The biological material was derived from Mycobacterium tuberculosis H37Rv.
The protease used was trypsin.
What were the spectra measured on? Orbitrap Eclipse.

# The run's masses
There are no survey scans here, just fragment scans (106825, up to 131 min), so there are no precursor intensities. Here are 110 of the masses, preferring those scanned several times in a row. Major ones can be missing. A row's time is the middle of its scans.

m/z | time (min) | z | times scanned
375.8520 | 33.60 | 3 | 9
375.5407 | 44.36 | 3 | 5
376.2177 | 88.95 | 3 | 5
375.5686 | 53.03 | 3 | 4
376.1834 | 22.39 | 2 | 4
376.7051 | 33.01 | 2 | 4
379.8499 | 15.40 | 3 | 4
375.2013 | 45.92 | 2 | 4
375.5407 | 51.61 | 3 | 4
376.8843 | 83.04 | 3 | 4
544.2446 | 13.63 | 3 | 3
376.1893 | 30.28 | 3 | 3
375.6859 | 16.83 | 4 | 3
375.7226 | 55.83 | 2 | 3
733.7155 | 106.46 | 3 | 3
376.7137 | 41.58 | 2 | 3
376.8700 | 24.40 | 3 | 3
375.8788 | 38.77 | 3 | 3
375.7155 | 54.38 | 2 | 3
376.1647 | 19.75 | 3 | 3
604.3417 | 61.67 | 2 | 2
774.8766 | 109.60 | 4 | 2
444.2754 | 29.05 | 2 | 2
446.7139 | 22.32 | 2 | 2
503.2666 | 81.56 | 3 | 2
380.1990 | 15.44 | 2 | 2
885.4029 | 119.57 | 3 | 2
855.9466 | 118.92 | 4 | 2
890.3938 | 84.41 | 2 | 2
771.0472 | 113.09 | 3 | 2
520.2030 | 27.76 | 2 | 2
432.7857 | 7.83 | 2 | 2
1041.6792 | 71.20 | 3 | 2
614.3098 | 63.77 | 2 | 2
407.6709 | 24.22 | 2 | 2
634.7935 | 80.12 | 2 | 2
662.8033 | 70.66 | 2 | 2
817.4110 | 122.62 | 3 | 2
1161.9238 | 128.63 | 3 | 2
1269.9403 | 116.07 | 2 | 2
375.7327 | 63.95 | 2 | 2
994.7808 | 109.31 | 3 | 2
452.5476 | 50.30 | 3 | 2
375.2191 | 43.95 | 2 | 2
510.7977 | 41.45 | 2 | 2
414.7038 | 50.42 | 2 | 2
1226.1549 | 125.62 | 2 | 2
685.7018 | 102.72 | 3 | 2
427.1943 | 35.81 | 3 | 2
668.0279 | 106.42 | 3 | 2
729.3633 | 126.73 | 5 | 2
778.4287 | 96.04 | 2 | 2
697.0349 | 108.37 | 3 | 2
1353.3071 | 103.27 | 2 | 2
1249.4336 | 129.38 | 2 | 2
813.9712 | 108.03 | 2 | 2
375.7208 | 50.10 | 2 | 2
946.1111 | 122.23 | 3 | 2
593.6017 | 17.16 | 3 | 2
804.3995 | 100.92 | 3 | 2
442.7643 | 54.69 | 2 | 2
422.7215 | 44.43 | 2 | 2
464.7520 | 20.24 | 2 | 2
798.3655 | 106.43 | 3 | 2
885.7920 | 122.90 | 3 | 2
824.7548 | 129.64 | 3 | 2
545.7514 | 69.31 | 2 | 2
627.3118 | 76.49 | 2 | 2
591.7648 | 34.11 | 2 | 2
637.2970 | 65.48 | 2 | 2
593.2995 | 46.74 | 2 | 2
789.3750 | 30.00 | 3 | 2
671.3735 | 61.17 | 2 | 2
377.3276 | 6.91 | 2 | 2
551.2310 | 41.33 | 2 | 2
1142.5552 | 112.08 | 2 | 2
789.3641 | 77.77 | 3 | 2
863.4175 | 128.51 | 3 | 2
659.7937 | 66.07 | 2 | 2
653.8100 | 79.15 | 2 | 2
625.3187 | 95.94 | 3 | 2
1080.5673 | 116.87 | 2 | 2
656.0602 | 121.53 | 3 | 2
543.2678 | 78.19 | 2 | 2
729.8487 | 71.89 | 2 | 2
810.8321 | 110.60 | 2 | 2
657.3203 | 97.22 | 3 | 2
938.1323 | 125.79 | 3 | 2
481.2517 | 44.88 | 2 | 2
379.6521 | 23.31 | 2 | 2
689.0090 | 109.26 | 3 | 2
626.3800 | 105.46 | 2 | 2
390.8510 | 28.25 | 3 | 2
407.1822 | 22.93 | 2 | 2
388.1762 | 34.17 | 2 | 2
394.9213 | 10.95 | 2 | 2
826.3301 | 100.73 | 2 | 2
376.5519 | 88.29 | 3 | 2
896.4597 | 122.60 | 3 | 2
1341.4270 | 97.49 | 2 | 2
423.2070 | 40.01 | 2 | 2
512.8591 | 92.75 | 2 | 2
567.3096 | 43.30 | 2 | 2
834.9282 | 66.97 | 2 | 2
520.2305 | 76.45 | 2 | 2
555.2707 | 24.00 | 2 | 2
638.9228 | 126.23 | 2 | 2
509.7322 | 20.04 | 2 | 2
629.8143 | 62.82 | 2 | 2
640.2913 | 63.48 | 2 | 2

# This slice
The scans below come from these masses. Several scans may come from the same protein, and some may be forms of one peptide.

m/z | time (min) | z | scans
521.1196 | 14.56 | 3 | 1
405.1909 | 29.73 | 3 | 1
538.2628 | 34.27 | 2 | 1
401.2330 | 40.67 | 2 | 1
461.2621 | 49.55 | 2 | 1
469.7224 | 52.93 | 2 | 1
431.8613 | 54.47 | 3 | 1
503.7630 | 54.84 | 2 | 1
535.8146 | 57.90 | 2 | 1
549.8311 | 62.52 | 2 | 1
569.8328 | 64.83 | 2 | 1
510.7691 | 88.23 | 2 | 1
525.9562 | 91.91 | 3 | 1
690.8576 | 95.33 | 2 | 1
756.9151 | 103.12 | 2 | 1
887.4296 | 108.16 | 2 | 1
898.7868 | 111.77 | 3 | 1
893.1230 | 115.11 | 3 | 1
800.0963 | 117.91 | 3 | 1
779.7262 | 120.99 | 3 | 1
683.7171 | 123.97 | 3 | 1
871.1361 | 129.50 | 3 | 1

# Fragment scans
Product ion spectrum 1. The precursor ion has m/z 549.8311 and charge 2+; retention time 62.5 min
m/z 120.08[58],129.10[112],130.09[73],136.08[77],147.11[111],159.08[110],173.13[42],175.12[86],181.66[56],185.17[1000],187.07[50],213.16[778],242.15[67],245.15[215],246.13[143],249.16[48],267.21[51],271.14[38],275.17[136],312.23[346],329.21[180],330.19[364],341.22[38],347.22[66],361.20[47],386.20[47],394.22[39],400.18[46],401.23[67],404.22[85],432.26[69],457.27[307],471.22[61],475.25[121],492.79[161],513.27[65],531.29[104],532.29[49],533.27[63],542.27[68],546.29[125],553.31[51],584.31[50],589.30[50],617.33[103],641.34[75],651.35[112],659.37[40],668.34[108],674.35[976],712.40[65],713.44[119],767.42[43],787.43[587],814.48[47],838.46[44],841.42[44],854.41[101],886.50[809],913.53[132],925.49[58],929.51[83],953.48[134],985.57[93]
Candidates:
#1 IVVLGAAAEAGK (almost certain)
Source protein: Probable DNA polymerase III subunit delta (holA, P71730)
Assigned peaks:
129.10: y1-H2O
130.09: y1-NH3
147.11: y1
185.17: a2
213.16: b2
242.15: internal LGA
271.14: internal GAAA
275.17: y3
312.23: b3
341.22: internal VLGA
386.20: y4-H2O
394.22: y9(2+)
404.22: y4
475.25: y5
546.29: y6
617.33: y7
674.35: y8
787.43: y9
886.50: y10
985.57: y11
Probably mixed in: DAPIRDWVK, charge 2, m/z 550.30; its peaks: b2 187.07, y3 432.26, b5 553.31, b6 668.34, b7 854.41, y7 913.53, b8 953.48

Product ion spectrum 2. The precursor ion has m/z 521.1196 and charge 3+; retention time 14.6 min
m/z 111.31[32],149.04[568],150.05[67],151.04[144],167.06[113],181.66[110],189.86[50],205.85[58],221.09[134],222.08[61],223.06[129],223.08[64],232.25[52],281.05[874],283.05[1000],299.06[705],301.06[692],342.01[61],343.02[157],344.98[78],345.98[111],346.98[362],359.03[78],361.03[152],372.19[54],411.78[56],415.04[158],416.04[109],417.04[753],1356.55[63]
Candidates: unknown

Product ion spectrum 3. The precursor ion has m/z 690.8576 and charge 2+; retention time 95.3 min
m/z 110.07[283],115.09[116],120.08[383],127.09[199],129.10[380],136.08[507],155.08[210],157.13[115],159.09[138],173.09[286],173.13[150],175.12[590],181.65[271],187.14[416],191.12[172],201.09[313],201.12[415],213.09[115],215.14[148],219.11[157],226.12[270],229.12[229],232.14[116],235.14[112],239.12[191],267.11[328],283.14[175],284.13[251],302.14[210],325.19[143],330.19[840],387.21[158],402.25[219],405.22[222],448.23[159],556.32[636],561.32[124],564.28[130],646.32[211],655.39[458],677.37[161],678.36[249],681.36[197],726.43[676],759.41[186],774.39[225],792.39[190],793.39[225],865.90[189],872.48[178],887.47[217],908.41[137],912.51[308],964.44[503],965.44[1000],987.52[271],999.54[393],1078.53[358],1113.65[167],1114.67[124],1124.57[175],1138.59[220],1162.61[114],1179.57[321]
Candidates:
#1 FAYSWAVGPAVGR (almost certain)
Source protein: Helix-turn-helix domain-containing protein (Rv2516c, I6YDM0)
Assigned peaks:
120.08: imm. F
136.08: imm. Y
159.09: imm. W
175.12: y1
191.12: a2
219.11: b2
226.12: internal GPA
232.14: y2
325.19: internal AVGP
402.25: y4
556.32: y6
655.39: y7
726.43: y8
912.51: y9
999.54: y10
1162.61: y11
Probably mixed in: VELGAYDAEHDLILENDR, charge 3, m/z 691.34; its peaks: b2 229.12, y5 646.32, y6 759.41, y7 872.48, y8 987.52, y9 1124.57

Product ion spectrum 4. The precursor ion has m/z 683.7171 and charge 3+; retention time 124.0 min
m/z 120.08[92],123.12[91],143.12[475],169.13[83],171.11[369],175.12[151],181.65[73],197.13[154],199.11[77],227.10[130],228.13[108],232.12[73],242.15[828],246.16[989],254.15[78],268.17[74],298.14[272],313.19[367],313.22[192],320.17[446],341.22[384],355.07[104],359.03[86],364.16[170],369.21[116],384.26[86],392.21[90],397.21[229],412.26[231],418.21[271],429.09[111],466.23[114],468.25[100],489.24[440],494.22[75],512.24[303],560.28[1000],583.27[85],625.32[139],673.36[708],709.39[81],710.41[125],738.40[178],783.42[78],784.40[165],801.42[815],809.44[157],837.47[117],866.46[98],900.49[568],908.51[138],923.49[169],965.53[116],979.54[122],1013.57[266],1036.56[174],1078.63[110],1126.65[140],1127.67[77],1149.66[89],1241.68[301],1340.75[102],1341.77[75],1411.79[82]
Candidates:
#1 AVAVAPEAVDLLVQLAAGDAR (almost certain)
Source protein: Uncharacterized AAA domain-containing protein Rv2559c (Rv2559c, P9WQN1)
Assigned peaks:
143.12: a2
171.11: b2
175.12: y1
199.11: internal PE-CO
227.10: internal PE
228.13: internal VQ
242.15: b3
246.16: y2
268.17: internal VAP
298.14: internal APE
313.19: internal QLA
313.22: a4
341.22: b4
384.26: a5
392.21: y8-H2O(2+)
397.21: internal VAPE
412.26: b5
418.21: y4
489.24: y5
512.24: internal PEAVD
560.28: y6
625.32: internal PEAVDL
673.36: y7
709.39: b8
783.42: y8-H2O
784.40: y8-NH3
801.42: y8
900.49: y9
923.49: b10
1013.57: y10
1036.56: b11
1126.65: y11
1149.66: b12
1241.68: y12
1340.75: y13
1411.79: y14

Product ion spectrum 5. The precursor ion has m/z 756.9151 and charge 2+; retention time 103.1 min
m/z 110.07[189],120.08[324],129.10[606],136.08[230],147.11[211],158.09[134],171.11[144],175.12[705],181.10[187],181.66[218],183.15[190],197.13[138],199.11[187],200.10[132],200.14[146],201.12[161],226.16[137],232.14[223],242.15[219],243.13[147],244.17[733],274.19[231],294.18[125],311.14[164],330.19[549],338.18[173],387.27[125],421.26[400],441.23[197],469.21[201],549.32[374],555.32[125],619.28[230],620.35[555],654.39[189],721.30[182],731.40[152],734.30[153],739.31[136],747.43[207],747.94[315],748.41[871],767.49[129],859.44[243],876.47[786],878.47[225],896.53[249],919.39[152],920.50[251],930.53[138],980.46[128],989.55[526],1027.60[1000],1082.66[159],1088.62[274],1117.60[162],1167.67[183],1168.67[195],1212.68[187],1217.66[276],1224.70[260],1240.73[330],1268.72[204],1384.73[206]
Candidates:
#1 KGDNAPMAVIELVR (almost certain)
Source protein: Large ribosomal subunit protein bL17 (rplQ, P9WHD3)
Assigned peaks:
158.09: y1-NH3
175.12: y1
274.19: y2
387.27: y3
469.21: b5-NH3
930.53: y8
1027.60: y9
1212.68: y11
1384.73: y13
Probably mixed in: AAMGYTGSPTIEVLQQAQFVR, charge 3, m/z 756.39; its peaks: y3 421.26, y4 549.32, y5 620.35, b8 739.31, y6 748.41, y7 876.47, y8 989.55, y9 1088.62, y10 1217.66

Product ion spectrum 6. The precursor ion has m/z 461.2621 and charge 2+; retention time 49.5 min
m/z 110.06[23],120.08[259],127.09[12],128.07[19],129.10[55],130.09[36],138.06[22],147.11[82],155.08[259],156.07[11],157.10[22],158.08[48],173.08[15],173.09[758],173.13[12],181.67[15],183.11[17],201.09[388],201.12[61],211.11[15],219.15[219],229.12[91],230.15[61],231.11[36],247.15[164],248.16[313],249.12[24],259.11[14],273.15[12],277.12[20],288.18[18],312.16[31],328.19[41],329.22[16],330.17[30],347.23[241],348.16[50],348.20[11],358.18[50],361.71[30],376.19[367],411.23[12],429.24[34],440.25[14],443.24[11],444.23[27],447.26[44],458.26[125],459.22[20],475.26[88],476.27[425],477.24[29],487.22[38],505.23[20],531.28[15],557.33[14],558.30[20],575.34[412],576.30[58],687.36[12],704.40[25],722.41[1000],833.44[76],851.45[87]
Candidates: no peptide assigned

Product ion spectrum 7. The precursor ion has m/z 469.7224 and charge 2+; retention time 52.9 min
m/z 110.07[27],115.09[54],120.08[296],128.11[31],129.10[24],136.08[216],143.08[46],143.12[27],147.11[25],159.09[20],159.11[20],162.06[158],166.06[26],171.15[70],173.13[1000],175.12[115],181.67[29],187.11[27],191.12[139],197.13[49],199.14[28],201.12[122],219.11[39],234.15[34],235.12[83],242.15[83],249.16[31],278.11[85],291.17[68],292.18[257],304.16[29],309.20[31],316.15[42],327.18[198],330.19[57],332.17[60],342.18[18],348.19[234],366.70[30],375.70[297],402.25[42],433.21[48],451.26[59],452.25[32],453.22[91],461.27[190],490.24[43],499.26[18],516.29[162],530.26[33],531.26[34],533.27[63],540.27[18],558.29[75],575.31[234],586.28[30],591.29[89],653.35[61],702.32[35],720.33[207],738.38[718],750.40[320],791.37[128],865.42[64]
Candidates:
#1 FAETWER (almost certain)
Source protein: Helix-turn-helix domain-containing protein (Rv2516c, I6YDM0)
Assigned peaks:
120.08: imm. F
159.09: imm. W
175.12: y1
191.12: a2
219.11: b2
304.16: y2
490.24: y3
591.29: y4
702.32: y5-H2O
720.33: y5
791.37: y6
Probably mixed in: SLYNLGGSK, charge 2, m/z 469.75; its peaks: y1 147.11, b2 201.12, y2 234.15, y3 291.17, y4 348.19, y5 461.27, y6 575.31, y7 738.38

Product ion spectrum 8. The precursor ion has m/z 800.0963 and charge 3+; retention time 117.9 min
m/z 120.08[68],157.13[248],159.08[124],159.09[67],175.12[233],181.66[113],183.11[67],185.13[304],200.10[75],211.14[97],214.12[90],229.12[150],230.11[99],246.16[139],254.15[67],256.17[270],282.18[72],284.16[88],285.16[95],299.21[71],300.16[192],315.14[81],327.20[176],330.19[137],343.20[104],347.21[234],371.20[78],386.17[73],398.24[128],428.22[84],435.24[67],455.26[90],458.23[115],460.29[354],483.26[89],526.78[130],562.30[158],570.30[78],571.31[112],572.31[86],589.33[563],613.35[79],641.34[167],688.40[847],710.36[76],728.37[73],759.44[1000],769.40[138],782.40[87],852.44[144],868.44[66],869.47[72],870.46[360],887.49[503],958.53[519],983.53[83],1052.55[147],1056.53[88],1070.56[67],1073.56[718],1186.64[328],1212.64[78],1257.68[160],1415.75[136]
Candidates:
#1 AVNLSC(+57.02)VRAVAQGIFAEPVGSRP (about even)
Source protein: Uncharacterized protein (A4S10_02013, A0A0E8W8P6), if the peptide is right
Assigned peaks:
120.08: imm. F
200.10: y4-NH3(2+)
285.16: b3
371.20: y7(2+)
398.24: b4
526.78: b10-H2O(2+)
562.30: b11-H2O(2+)
571.31: b11(2+)
983.53: b19-NH3(2+)
1052.55: b10-H2O
1070.56: b10
1257.68: y12

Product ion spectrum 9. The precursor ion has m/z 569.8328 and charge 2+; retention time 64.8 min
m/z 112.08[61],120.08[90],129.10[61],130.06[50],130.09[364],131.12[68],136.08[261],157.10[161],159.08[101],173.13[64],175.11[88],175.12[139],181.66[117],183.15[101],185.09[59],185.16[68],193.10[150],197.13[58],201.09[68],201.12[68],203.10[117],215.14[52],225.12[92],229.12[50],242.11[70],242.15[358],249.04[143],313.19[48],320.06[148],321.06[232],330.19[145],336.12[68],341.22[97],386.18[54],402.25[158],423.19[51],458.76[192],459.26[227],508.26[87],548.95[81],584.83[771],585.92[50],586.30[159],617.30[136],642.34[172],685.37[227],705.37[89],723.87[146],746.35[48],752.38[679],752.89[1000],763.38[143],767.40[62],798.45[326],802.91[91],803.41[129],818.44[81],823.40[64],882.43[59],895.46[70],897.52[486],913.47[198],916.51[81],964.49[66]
Candidates:
#1 LQVLVNEAPR (almost certain)
Source protein: Conserved protein (Rv3013, O53260)
Assigned peaks:
175.12: y1
225.12: b2-NH3
242.15: b2
341.22: b3
586.30: y5
685.37: y6
798.45: y7
897.52: y8

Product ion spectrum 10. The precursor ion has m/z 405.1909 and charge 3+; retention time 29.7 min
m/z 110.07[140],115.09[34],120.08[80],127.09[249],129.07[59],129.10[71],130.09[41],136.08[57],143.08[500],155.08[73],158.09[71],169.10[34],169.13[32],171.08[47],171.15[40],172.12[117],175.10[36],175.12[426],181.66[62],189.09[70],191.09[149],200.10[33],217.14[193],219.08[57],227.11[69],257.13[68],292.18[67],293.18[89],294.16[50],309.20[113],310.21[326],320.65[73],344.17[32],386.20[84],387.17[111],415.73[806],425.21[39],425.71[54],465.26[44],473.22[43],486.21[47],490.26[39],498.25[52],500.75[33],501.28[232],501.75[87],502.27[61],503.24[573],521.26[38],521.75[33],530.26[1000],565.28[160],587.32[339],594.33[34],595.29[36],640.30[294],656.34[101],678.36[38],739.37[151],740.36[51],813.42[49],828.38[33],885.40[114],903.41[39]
Candidates:
#1 SMGAQVHPC(+57.02)AR (almost certain)
Source protein: Probable DNA polymerase III subunit delta (holA, P71730)
Assigned peaks:
110.07: imm. H
158.09: y1-NH3
175.12: y1
191.09: a2
219.08: b2
257.13: internal GAQ
320.65: y5(2+)
425.71: y7-NH3(2+)
486.21: y4-NH3
498.25: y9(2+)
503.24: y4
640.30: y5
739.37: y6

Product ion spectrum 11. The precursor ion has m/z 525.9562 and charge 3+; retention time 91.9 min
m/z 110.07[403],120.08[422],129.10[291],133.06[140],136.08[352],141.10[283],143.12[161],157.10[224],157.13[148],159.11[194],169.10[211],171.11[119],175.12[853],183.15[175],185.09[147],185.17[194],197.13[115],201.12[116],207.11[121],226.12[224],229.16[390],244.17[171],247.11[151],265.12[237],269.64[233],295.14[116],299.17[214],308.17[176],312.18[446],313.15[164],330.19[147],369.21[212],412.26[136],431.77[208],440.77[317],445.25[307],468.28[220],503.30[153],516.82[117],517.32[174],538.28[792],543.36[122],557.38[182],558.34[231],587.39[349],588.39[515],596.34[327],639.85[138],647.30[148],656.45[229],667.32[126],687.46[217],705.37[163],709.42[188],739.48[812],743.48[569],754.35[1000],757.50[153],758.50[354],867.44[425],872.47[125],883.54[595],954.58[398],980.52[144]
Candidates:
#1 SPIAVQIISEPEHR (almost certain)
Source protein: Helix-turn-helix domain-containing protein (Rv2516c, I6YDM0)
Assigned peaks:
110.07: imm. H
157.10: a2
175.12: y1
185.09: b2
269.64: y4(2+)
299.17: internal AVQ
312.18: y2
369.21: b4
412.26: internal IAVQ
468.28: b5
538.28: y4
596.34: b6
639.85: y11(2+)
667.32: y5
709.42: b7
754.35: y6
867.44: y7
980.52: y8

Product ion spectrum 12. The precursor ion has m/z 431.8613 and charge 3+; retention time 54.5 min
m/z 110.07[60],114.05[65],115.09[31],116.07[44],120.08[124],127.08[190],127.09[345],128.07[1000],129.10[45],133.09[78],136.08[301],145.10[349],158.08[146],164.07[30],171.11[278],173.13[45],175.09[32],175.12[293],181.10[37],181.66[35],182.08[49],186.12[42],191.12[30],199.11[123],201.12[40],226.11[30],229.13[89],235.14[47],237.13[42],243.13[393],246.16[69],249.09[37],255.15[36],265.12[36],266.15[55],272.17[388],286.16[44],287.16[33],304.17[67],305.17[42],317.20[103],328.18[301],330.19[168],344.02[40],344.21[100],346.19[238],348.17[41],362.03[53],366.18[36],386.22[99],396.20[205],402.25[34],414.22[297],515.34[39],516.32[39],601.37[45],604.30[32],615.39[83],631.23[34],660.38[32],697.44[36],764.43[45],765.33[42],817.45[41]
Candidates:
#1 YEVHFAC(+57.02)DPR (highly likely)
Source protein: PGL/p-HBAD biosynthesis rhamnosyltransferase (Rv2962c, P9WN09) (or a close relative)
Assigned peaks:
110.07: imm. H
120.08: imm. F
136.08: imm. Y
175.12: y1
255.15: y2-NH3
265.12: b4(2+)
272.17: y2
765.33: y6

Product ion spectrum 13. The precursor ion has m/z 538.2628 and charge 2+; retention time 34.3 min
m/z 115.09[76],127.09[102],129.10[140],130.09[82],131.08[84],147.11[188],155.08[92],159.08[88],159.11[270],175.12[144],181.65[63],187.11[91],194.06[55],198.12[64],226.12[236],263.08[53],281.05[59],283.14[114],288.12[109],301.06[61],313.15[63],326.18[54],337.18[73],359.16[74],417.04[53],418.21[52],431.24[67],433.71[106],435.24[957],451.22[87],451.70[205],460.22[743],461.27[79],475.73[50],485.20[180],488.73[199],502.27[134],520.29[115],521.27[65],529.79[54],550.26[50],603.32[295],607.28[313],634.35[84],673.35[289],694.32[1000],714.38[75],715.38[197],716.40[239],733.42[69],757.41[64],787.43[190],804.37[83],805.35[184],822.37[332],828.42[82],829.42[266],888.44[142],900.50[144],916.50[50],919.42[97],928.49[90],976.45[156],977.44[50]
Candidates:
#1 VGPQSGDPYR (almost certain)
Source protein: Probable DNA polymerase III subunit delta (holA, P71730)
Assigned peaks:
127.09: internal GP-CO
129.10: a2
155.08: internal GP
175.12: y1
198.12: internal PQ-CO
226.12: internal PQ
283.14: internal GPQ
313.15: internal PQS
418.21: y3-NH3
435.24: y3
451.22: y8-H2O(2+)
451.70: y8-NH3(2+)
460.22: y8(2+)
485.20: internal PQSGD
488.73: y9(2+)
550.26: y4
607.28: y5
694.32: y6
804.37: y7-H2O
805.35: y7-NH3
822.37: y7
919.42: y8
976.45: y9
Probably mixed in: SAEALTAQAGR, charge 2, m/z 537.78; its peaks: b2 159.08, b3 288.12, b4 359.16, y4 431.24, y5 502.27, y6 603.32, y7 716.40

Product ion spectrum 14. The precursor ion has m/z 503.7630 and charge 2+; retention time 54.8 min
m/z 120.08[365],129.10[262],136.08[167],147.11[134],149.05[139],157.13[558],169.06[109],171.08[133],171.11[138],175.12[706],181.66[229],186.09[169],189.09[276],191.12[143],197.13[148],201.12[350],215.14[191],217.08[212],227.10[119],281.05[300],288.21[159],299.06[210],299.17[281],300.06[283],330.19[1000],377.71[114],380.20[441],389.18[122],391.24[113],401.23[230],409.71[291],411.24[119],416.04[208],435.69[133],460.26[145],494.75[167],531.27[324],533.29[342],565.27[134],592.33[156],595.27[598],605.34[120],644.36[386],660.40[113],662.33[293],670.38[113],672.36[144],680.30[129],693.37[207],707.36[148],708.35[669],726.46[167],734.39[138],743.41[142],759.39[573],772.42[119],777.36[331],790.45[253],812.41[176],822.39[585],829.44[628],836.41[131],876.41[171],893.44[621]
Candidates:
#1 IGQLC(+57.02)M(+15.99)LR (almost certain)
Source protein: dCTP deaminase, dUMP-forming (dcd, P9WP17)
Assigned peaks:
171.11: b2
175.12: y1
288.21: y2
299.17: b3
494.75: precursor-H2O(2+)
531.27: y4-CH4SO
595.27: y4
644.36: y5-CH4SO
708.35: y5
829.44: y7-CH4SO
836.41: y6
876.41: y7-NH3
893.44: y7

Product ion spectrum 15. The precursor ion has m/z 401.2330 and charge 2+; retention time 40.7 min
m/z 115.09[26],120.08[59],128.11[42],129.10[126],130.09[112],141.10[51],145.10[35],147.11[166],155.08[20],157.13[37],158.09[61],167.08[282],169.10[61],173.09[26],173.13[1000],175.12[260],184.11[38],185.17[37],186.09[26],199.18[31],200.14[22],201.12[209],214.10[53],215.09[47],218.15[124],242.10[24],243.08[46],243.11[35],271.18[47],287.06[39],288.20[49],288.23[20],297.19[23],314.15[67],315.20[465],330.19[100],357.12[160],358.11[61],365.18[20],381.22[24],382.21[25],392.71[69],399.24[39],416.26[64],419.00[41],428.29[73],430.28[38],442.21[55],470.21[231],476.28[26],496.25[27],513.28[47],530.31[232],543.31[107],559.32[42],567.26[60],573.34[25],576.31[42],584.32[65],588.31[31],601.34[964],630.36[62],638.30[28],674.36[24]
Candidates:
#1 SLANQLR (almost certain)
Source protein: Probable DNA polymerase III subunit delta (holA, P71730)
Assigned peaks:
158.09: y1-NH3
173.13: a2
175.12: y1
186.09: internal AN
201.12: b2
243.11: internal NQ
271.18: y2-NH3
288.20: y2
314.15: internal ANQ
399.24: y3-NH3
416.26: y3
496.25: b5-H2O
513.28: y4-NH3
530.31: y4
584.32: y5-NH3
601.34: y5
Probably mixed in: QMDLPAK, charge 2, m/z 401.71; its peaks: y1 147.11, y2 218.15, y3 315.20, y4 428.29, y5 543.31, y6 674.36

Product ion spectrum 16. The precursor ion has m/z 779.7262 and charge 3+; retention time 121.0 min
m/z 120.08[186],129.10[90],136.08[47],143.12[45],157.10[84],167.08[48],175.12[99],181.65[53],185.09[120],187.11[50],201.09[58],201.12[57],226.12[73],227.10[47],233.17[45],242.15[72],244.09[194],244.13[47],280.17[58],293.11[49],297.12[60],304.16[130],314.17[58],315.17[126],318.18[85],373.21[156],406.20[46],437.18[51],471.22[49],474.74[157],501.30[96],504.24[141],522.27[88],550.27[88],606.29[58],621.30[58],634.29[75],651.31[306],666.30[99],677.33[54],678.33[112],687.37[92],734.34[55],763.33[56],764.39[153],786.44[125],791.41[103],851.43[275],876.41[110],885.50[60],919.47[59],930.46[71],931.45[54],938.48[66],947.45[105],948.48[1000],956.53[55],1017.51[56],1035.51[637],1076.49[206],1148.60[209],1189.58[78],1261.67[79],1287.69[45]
Candidates:
#1 AGDVGAYELAELLSPSLFAEER (almost certain)
Source protein: Probable DNA polymerase III subunit delta (holA, P71730)
Assigned peaks:
120.08: imm. F
129.10: internal VG-CO
136.08: imm. Y
157.10: internal VG
167.08: internal SP-H2O
175.12: y1
185.09: internal SP
201.09: internal AE
201.12: internal LS
244.09: b3
293.11: internal YE
304.16: y2
314.17: internal ELA
406.20: internal YEL
471.22: b6
474.74: y8(2+)
504.24: y4
606.29: a7
634.29: b7
651.31: y5
763.33: b8
764.39: y6
851.43: y7
876.41: b9
930.46: y8-H2O
931.45: y8-NH3
947.45: b10
948.48: y8
1017.51: y9-H2O
1035.51: y9
1076.49: b11
1148.60: y10
1189.58: b12

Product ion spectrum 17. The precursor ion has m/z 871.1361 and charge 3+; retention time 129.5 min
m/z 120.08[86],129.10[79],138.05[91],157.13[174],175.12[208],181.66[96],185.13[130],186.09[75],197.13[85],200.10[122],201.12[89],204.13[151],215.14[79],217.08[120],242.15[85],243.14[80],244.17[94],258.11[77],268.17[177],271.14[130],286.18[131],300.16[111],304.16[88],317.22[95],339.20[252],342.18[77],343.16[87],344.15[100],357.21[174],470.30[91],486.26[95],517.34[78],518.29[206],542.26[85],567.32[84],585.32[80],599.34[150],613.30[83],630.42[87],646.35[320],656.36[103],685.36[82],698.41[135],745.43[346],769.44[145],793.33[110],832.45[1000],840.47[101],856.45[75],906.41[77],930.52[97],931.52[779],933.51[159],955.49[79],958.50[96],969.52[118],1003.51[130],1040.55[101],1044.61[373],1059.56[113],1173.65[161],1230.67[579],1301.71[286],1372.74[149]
Candidates:
#1 ALTALEVAAEAAQAAGELVSVQTIER (almost certain)
Source protein: Uncharacterized AAA domain-containing protein Rv2559c (Rv2559c, P9WQN1)
Assigned peaks:
157.13: a2
175.12: y1
185.13: b2
197.13: internal LT-H2O
200.10: internal AQ
215.14: internal LT
242.15: internal VAA
243.14: internal LE
258.11: internal AGE
268.17: b3-H2O
271.14: internal AAQ
286.18: b3
300.16: internal EVA
304.16: y2
339.20: b4-H2O
342.18: internal AAQA
343.16: internal AAEA
357.21: b4
470.30: b5
518.29: y4
599.34: b6
646.35: y5
698.41: b7
745.43: y6
769.44: b8
832.45: y7
931.52: y8
969.52: b10
1040.55: b11
1044.61: y9
1173.65: y10
1230.67: y11
1301.71: y12
1372.74: y13

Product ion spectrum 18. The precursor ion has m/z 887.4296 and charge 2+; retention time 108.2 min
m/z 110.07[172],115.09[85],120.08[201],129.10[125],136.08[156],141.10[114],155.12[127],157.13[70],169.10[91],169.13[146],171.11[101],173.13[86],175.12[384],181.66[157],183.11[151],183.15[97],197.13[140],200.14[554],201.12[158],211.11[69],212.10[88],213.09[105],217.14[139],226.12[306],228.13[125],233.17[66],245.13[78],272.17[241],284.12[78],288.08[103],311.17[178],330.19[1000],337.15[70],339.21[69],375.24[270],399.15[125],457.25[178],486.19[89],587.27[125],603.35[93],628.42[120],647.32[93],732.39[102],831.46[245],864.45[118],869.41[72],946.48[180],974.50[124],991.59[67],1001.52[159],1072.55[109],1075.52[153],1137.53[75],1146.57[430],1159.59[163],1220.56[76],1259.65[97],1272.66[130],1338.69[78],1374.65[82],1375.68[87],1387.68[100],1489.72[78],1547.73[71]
Candidates:
#1 NIGDDIAEDVEIDLSR (almost certain)
Source protein: Helix-turn-helix domain-containing protein (Rv2516c, I6YDM0)
Assigned peaks:
175.12: y1
200.14: a2
211.11: b2-NH3
228.13: b2
288.08: internal GDD
375.24: y3
603.35: y5
732.39: y6
831.46: y7
946.48: y8
1075.52: y9
1146.57: y10
1259.65: y11
1489.72: y13

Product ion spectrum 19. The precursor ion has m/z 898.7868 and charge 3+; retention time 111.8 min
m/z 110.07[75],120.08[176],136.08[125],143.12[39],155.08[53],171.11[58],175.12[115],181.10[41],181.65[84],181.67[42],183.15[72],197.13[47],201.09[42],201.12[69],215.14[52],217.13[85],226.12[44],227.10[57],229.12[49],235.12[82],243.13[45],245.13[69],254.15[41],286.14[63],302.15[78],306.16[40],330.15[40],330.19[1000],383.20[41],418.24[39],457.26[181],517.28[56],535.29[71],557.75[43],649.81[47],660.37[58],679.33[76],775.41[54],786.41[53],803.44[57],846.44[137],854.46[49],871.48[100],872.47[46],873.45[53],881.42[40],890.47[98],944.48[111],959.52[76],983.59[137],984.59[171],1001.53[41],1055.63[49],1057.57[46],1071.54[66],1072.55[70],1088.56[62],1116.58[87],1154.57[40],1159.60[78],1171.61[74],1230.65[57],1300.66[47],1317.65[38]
Candidates:
#1 LRAEAFTTPELM(+15.99)SAAEIADELGVSR via the M+1 peak (almost certain)
Source protein: Helix-turn-helix domain-containing protein (Rv2516c, I6YDM0)
Assigned peaks:
120.08: imm. F
175.12: y1
245.13: y2-NH3
418.24: y4
660.37: y6
775.41: y7
846.44: y8
872.47: b8-H2O
873.45: b8-NH3
890.47: b8
959.52: y9
1071.54: y10-NH3
1072.55: y10-NH3 13C
1088.56: y10
1116.58: b10
1159.60: y11
1230.65: y12
1300.66: y13-NH3
1317.65: y13

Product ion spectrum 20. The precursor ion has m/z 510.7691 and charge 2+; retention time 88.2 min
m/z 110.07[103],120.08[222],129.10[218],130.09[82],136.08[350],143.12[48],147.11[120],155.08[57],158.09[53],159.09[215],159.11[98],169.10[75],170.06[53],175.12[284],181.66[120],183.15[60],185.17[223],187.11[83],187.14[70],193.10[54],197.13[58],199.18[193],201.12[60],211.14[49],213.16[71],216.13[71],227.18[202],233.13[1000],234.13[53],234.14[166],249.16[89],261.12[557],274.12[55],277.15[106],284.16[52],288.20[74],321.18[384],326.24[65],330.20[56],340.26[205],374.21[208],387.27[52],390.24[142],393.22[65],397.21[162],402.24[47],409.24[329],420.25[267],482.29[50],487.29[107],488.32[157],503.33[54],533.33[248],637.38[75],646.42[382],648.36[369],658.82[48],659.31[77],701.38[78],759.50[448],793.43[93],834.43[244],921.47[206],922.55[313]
Candidates:
#1 VSWC(+57.02)TVLR (almost certain)
Source protein: Conserved protein (Rv3013, O53260)
Assigned peaks:
158.09: y1-NH3
159.09: imm. W
159.11: a2
169.10: b2-H2O
175.12: y1
187.11: b2
288.20: y2
387.27: y3
488.32: y4
648.36: y5
834.43: y6
921.47: y7

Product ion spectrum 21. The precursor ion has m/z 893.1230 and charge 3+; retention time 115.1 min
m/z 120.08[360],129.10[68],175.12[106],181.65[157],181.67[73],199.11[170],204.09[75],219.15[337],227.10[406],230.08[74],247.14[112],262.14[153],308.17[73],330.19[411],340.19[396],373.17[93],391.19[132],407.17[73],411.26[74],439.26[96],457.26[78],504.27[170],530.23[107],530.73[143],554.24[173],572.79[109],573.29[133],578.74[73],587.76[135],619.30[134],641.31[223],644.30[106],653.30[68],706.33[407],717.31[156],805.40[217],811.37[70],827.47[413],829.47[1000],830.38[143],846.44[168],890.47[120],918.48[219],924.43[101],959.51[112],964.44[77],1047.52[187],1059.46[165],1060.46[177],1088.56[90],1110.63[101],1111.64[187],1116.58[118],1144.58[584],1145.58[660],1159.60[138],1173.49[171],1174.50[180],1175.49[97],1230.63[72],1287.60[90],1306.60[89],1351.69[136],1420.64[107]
Candidates:
#1 LRAEAFTTPELMSAAEIADELGVSR (highly likely)
Source protein: Helix-turn-helix domain-containing protein (Rv2516c, I6YDM0)
Assigned peaks:
120.08: imm. F
175.12: y1
846.44: y8
890.47: b8
959.51: y9
1088.56: y10
1116.58: b10
1159.60: y11
1230.63: y12

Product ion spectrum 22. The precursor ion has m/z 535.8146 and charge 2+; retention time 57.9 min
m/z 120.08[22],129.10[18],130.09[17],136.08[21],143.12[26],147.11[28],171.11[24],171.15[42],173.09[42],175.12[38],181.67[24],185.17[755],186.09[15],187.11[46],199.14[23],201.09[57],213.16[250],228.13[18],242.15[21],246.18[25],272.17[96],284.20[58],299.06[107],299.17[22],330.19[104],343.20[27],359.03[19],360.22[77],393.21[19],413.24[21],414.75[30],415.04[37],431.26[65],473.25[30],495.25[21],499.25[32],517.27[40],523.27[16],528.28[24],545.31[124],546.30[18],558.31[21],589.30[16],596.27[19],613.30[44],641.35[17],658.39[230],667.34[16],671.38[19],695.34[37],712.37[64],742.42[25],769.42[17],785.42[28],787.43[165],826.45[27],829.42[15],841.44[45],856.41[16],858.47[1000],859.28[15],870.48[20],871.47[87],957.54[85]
Candidates:
#1 LVAELNANVK (almost certain)
Source protein: Probable DNA polymerase III subunit delta (holA, P71730)
Assigned peaks:
129.10: y1-H2O
130.09: y1-NH3
143.12: internal VA-CO
147.11: y1
171.11: internal VA
173.09: internal AE-CO
185.17: a2
186.09: internal NA
201.09: internal AE
213.16: b2
228.13: internal LN
246.18: y2
284.20: b3
299.17: internal LNA
343.20: y3-NH3
360.22: y3
413.24: b4
431.26: y4
528.28: y5-NH3
545.31: y5
658.39: y6
769.42: y7-H2O
787.43: y7
841.44: y8-NH3
858.47: y8
957.54: y9

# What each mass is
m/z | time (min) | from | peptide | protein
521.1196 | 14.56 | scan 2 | unassigned | -
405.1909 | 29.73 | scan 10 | SMGAQVHPC(+57.02)AR | holA
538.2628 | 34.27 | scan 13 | VGPQSGDPYR | holA
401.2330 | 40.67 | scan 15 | SLANQLR | holA
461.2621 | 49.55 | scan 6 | unassigned | -
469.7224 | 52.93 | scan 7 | FAETWER | Helix-turn-helix domain-containing protein (I6YDM0)
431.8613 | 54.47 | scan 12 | YEVHFAC(+57.02)DPR | Rv2962c (or a close relative)
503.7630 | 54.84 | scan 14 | IGQLC(+57.02)M(+15.99)LR | dcd
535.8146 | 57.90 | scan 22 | LVAELNANVK | holA
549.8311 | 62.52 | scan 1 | IVVLGAAAEAGK | holA
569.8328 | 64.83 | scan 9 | LQVLVNEAPR | Conserved protein (O53260)
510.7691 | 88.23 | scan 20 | VSWC(+57.02)TVLR | Conserved protein (O53260)
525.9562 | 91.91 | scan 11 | SPIAVQIISEPEHR | Helix-turn-helix domain-containing protein (I6YDM0)
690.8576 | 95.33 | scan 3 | FAYSWAVGPAVGR | Helix-turn-helix domain-containing protein (I6YDM0)
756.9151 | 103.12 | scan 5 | KGDNAPMAVIELVR | rplQ
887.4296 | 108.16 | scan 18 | NIGDDIAEDVEIDLSR | Helix-turn-helix domain-containing protein (I6YDM0)
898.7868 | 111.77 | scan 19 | LRAEAFTTPELM(+15.99)SAAEIADELGVSR via the M+1 peak | Helix-turn-helix domain-containing protein (I6YDM0)
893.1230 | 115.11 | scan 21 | LRAEAFTTPELMSAAEIADELGVSR | Helix-turn-helix domain-containing protein (I6YDM0)
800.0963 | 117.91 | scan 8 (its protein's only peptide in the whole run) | AVNLSC(+57.02)VRAVAQGIFAEPVGSRP (uncertain) | Uncharacterized protein (A0A0E8W8P6), if the peptide is right (rests on one peptide)
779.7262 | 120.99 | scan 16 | AGDVGAYELAELLSPSLFAEER | holA
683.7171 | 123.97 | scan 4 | AVAVAPEAVDLLVQLAAGDAR | Rv2559c
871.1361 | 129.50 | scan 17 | ALTALEVAAEAAQAAGELVSVQTIER | Rv2559c

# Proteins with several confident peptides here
- Scans 1, 10, 13, 15, 16 and 22: 6 peptides of Probable DNA polymerase III subunit delta (holA, P71730). These scans cover residues 45-78, 109-126, 245-254 and 287-296 of its 322 residues.
- Scans 3, 7, 11, 18, 19 and 21: 5 peptides of Helix-turn-helix domain-containing protein (Rv2516c, I6YDM0). These scans cover residues 73-111, 144-150, 162-174 and 197-212 of its 267 residues.
- Scans 4 and 17: 2 peptides of Uncharacterized AAA domain-containing protein Rv2559c (Rv2559c, P9WQN1). These scans cover residues 202-222 and 224-249 of its 452 residues.
- Scans 9 and 20: 2 peptides of Conserved protein (Rv3013, O53260). These scans cover residues 105-114 and 118-125 of its 218 residues.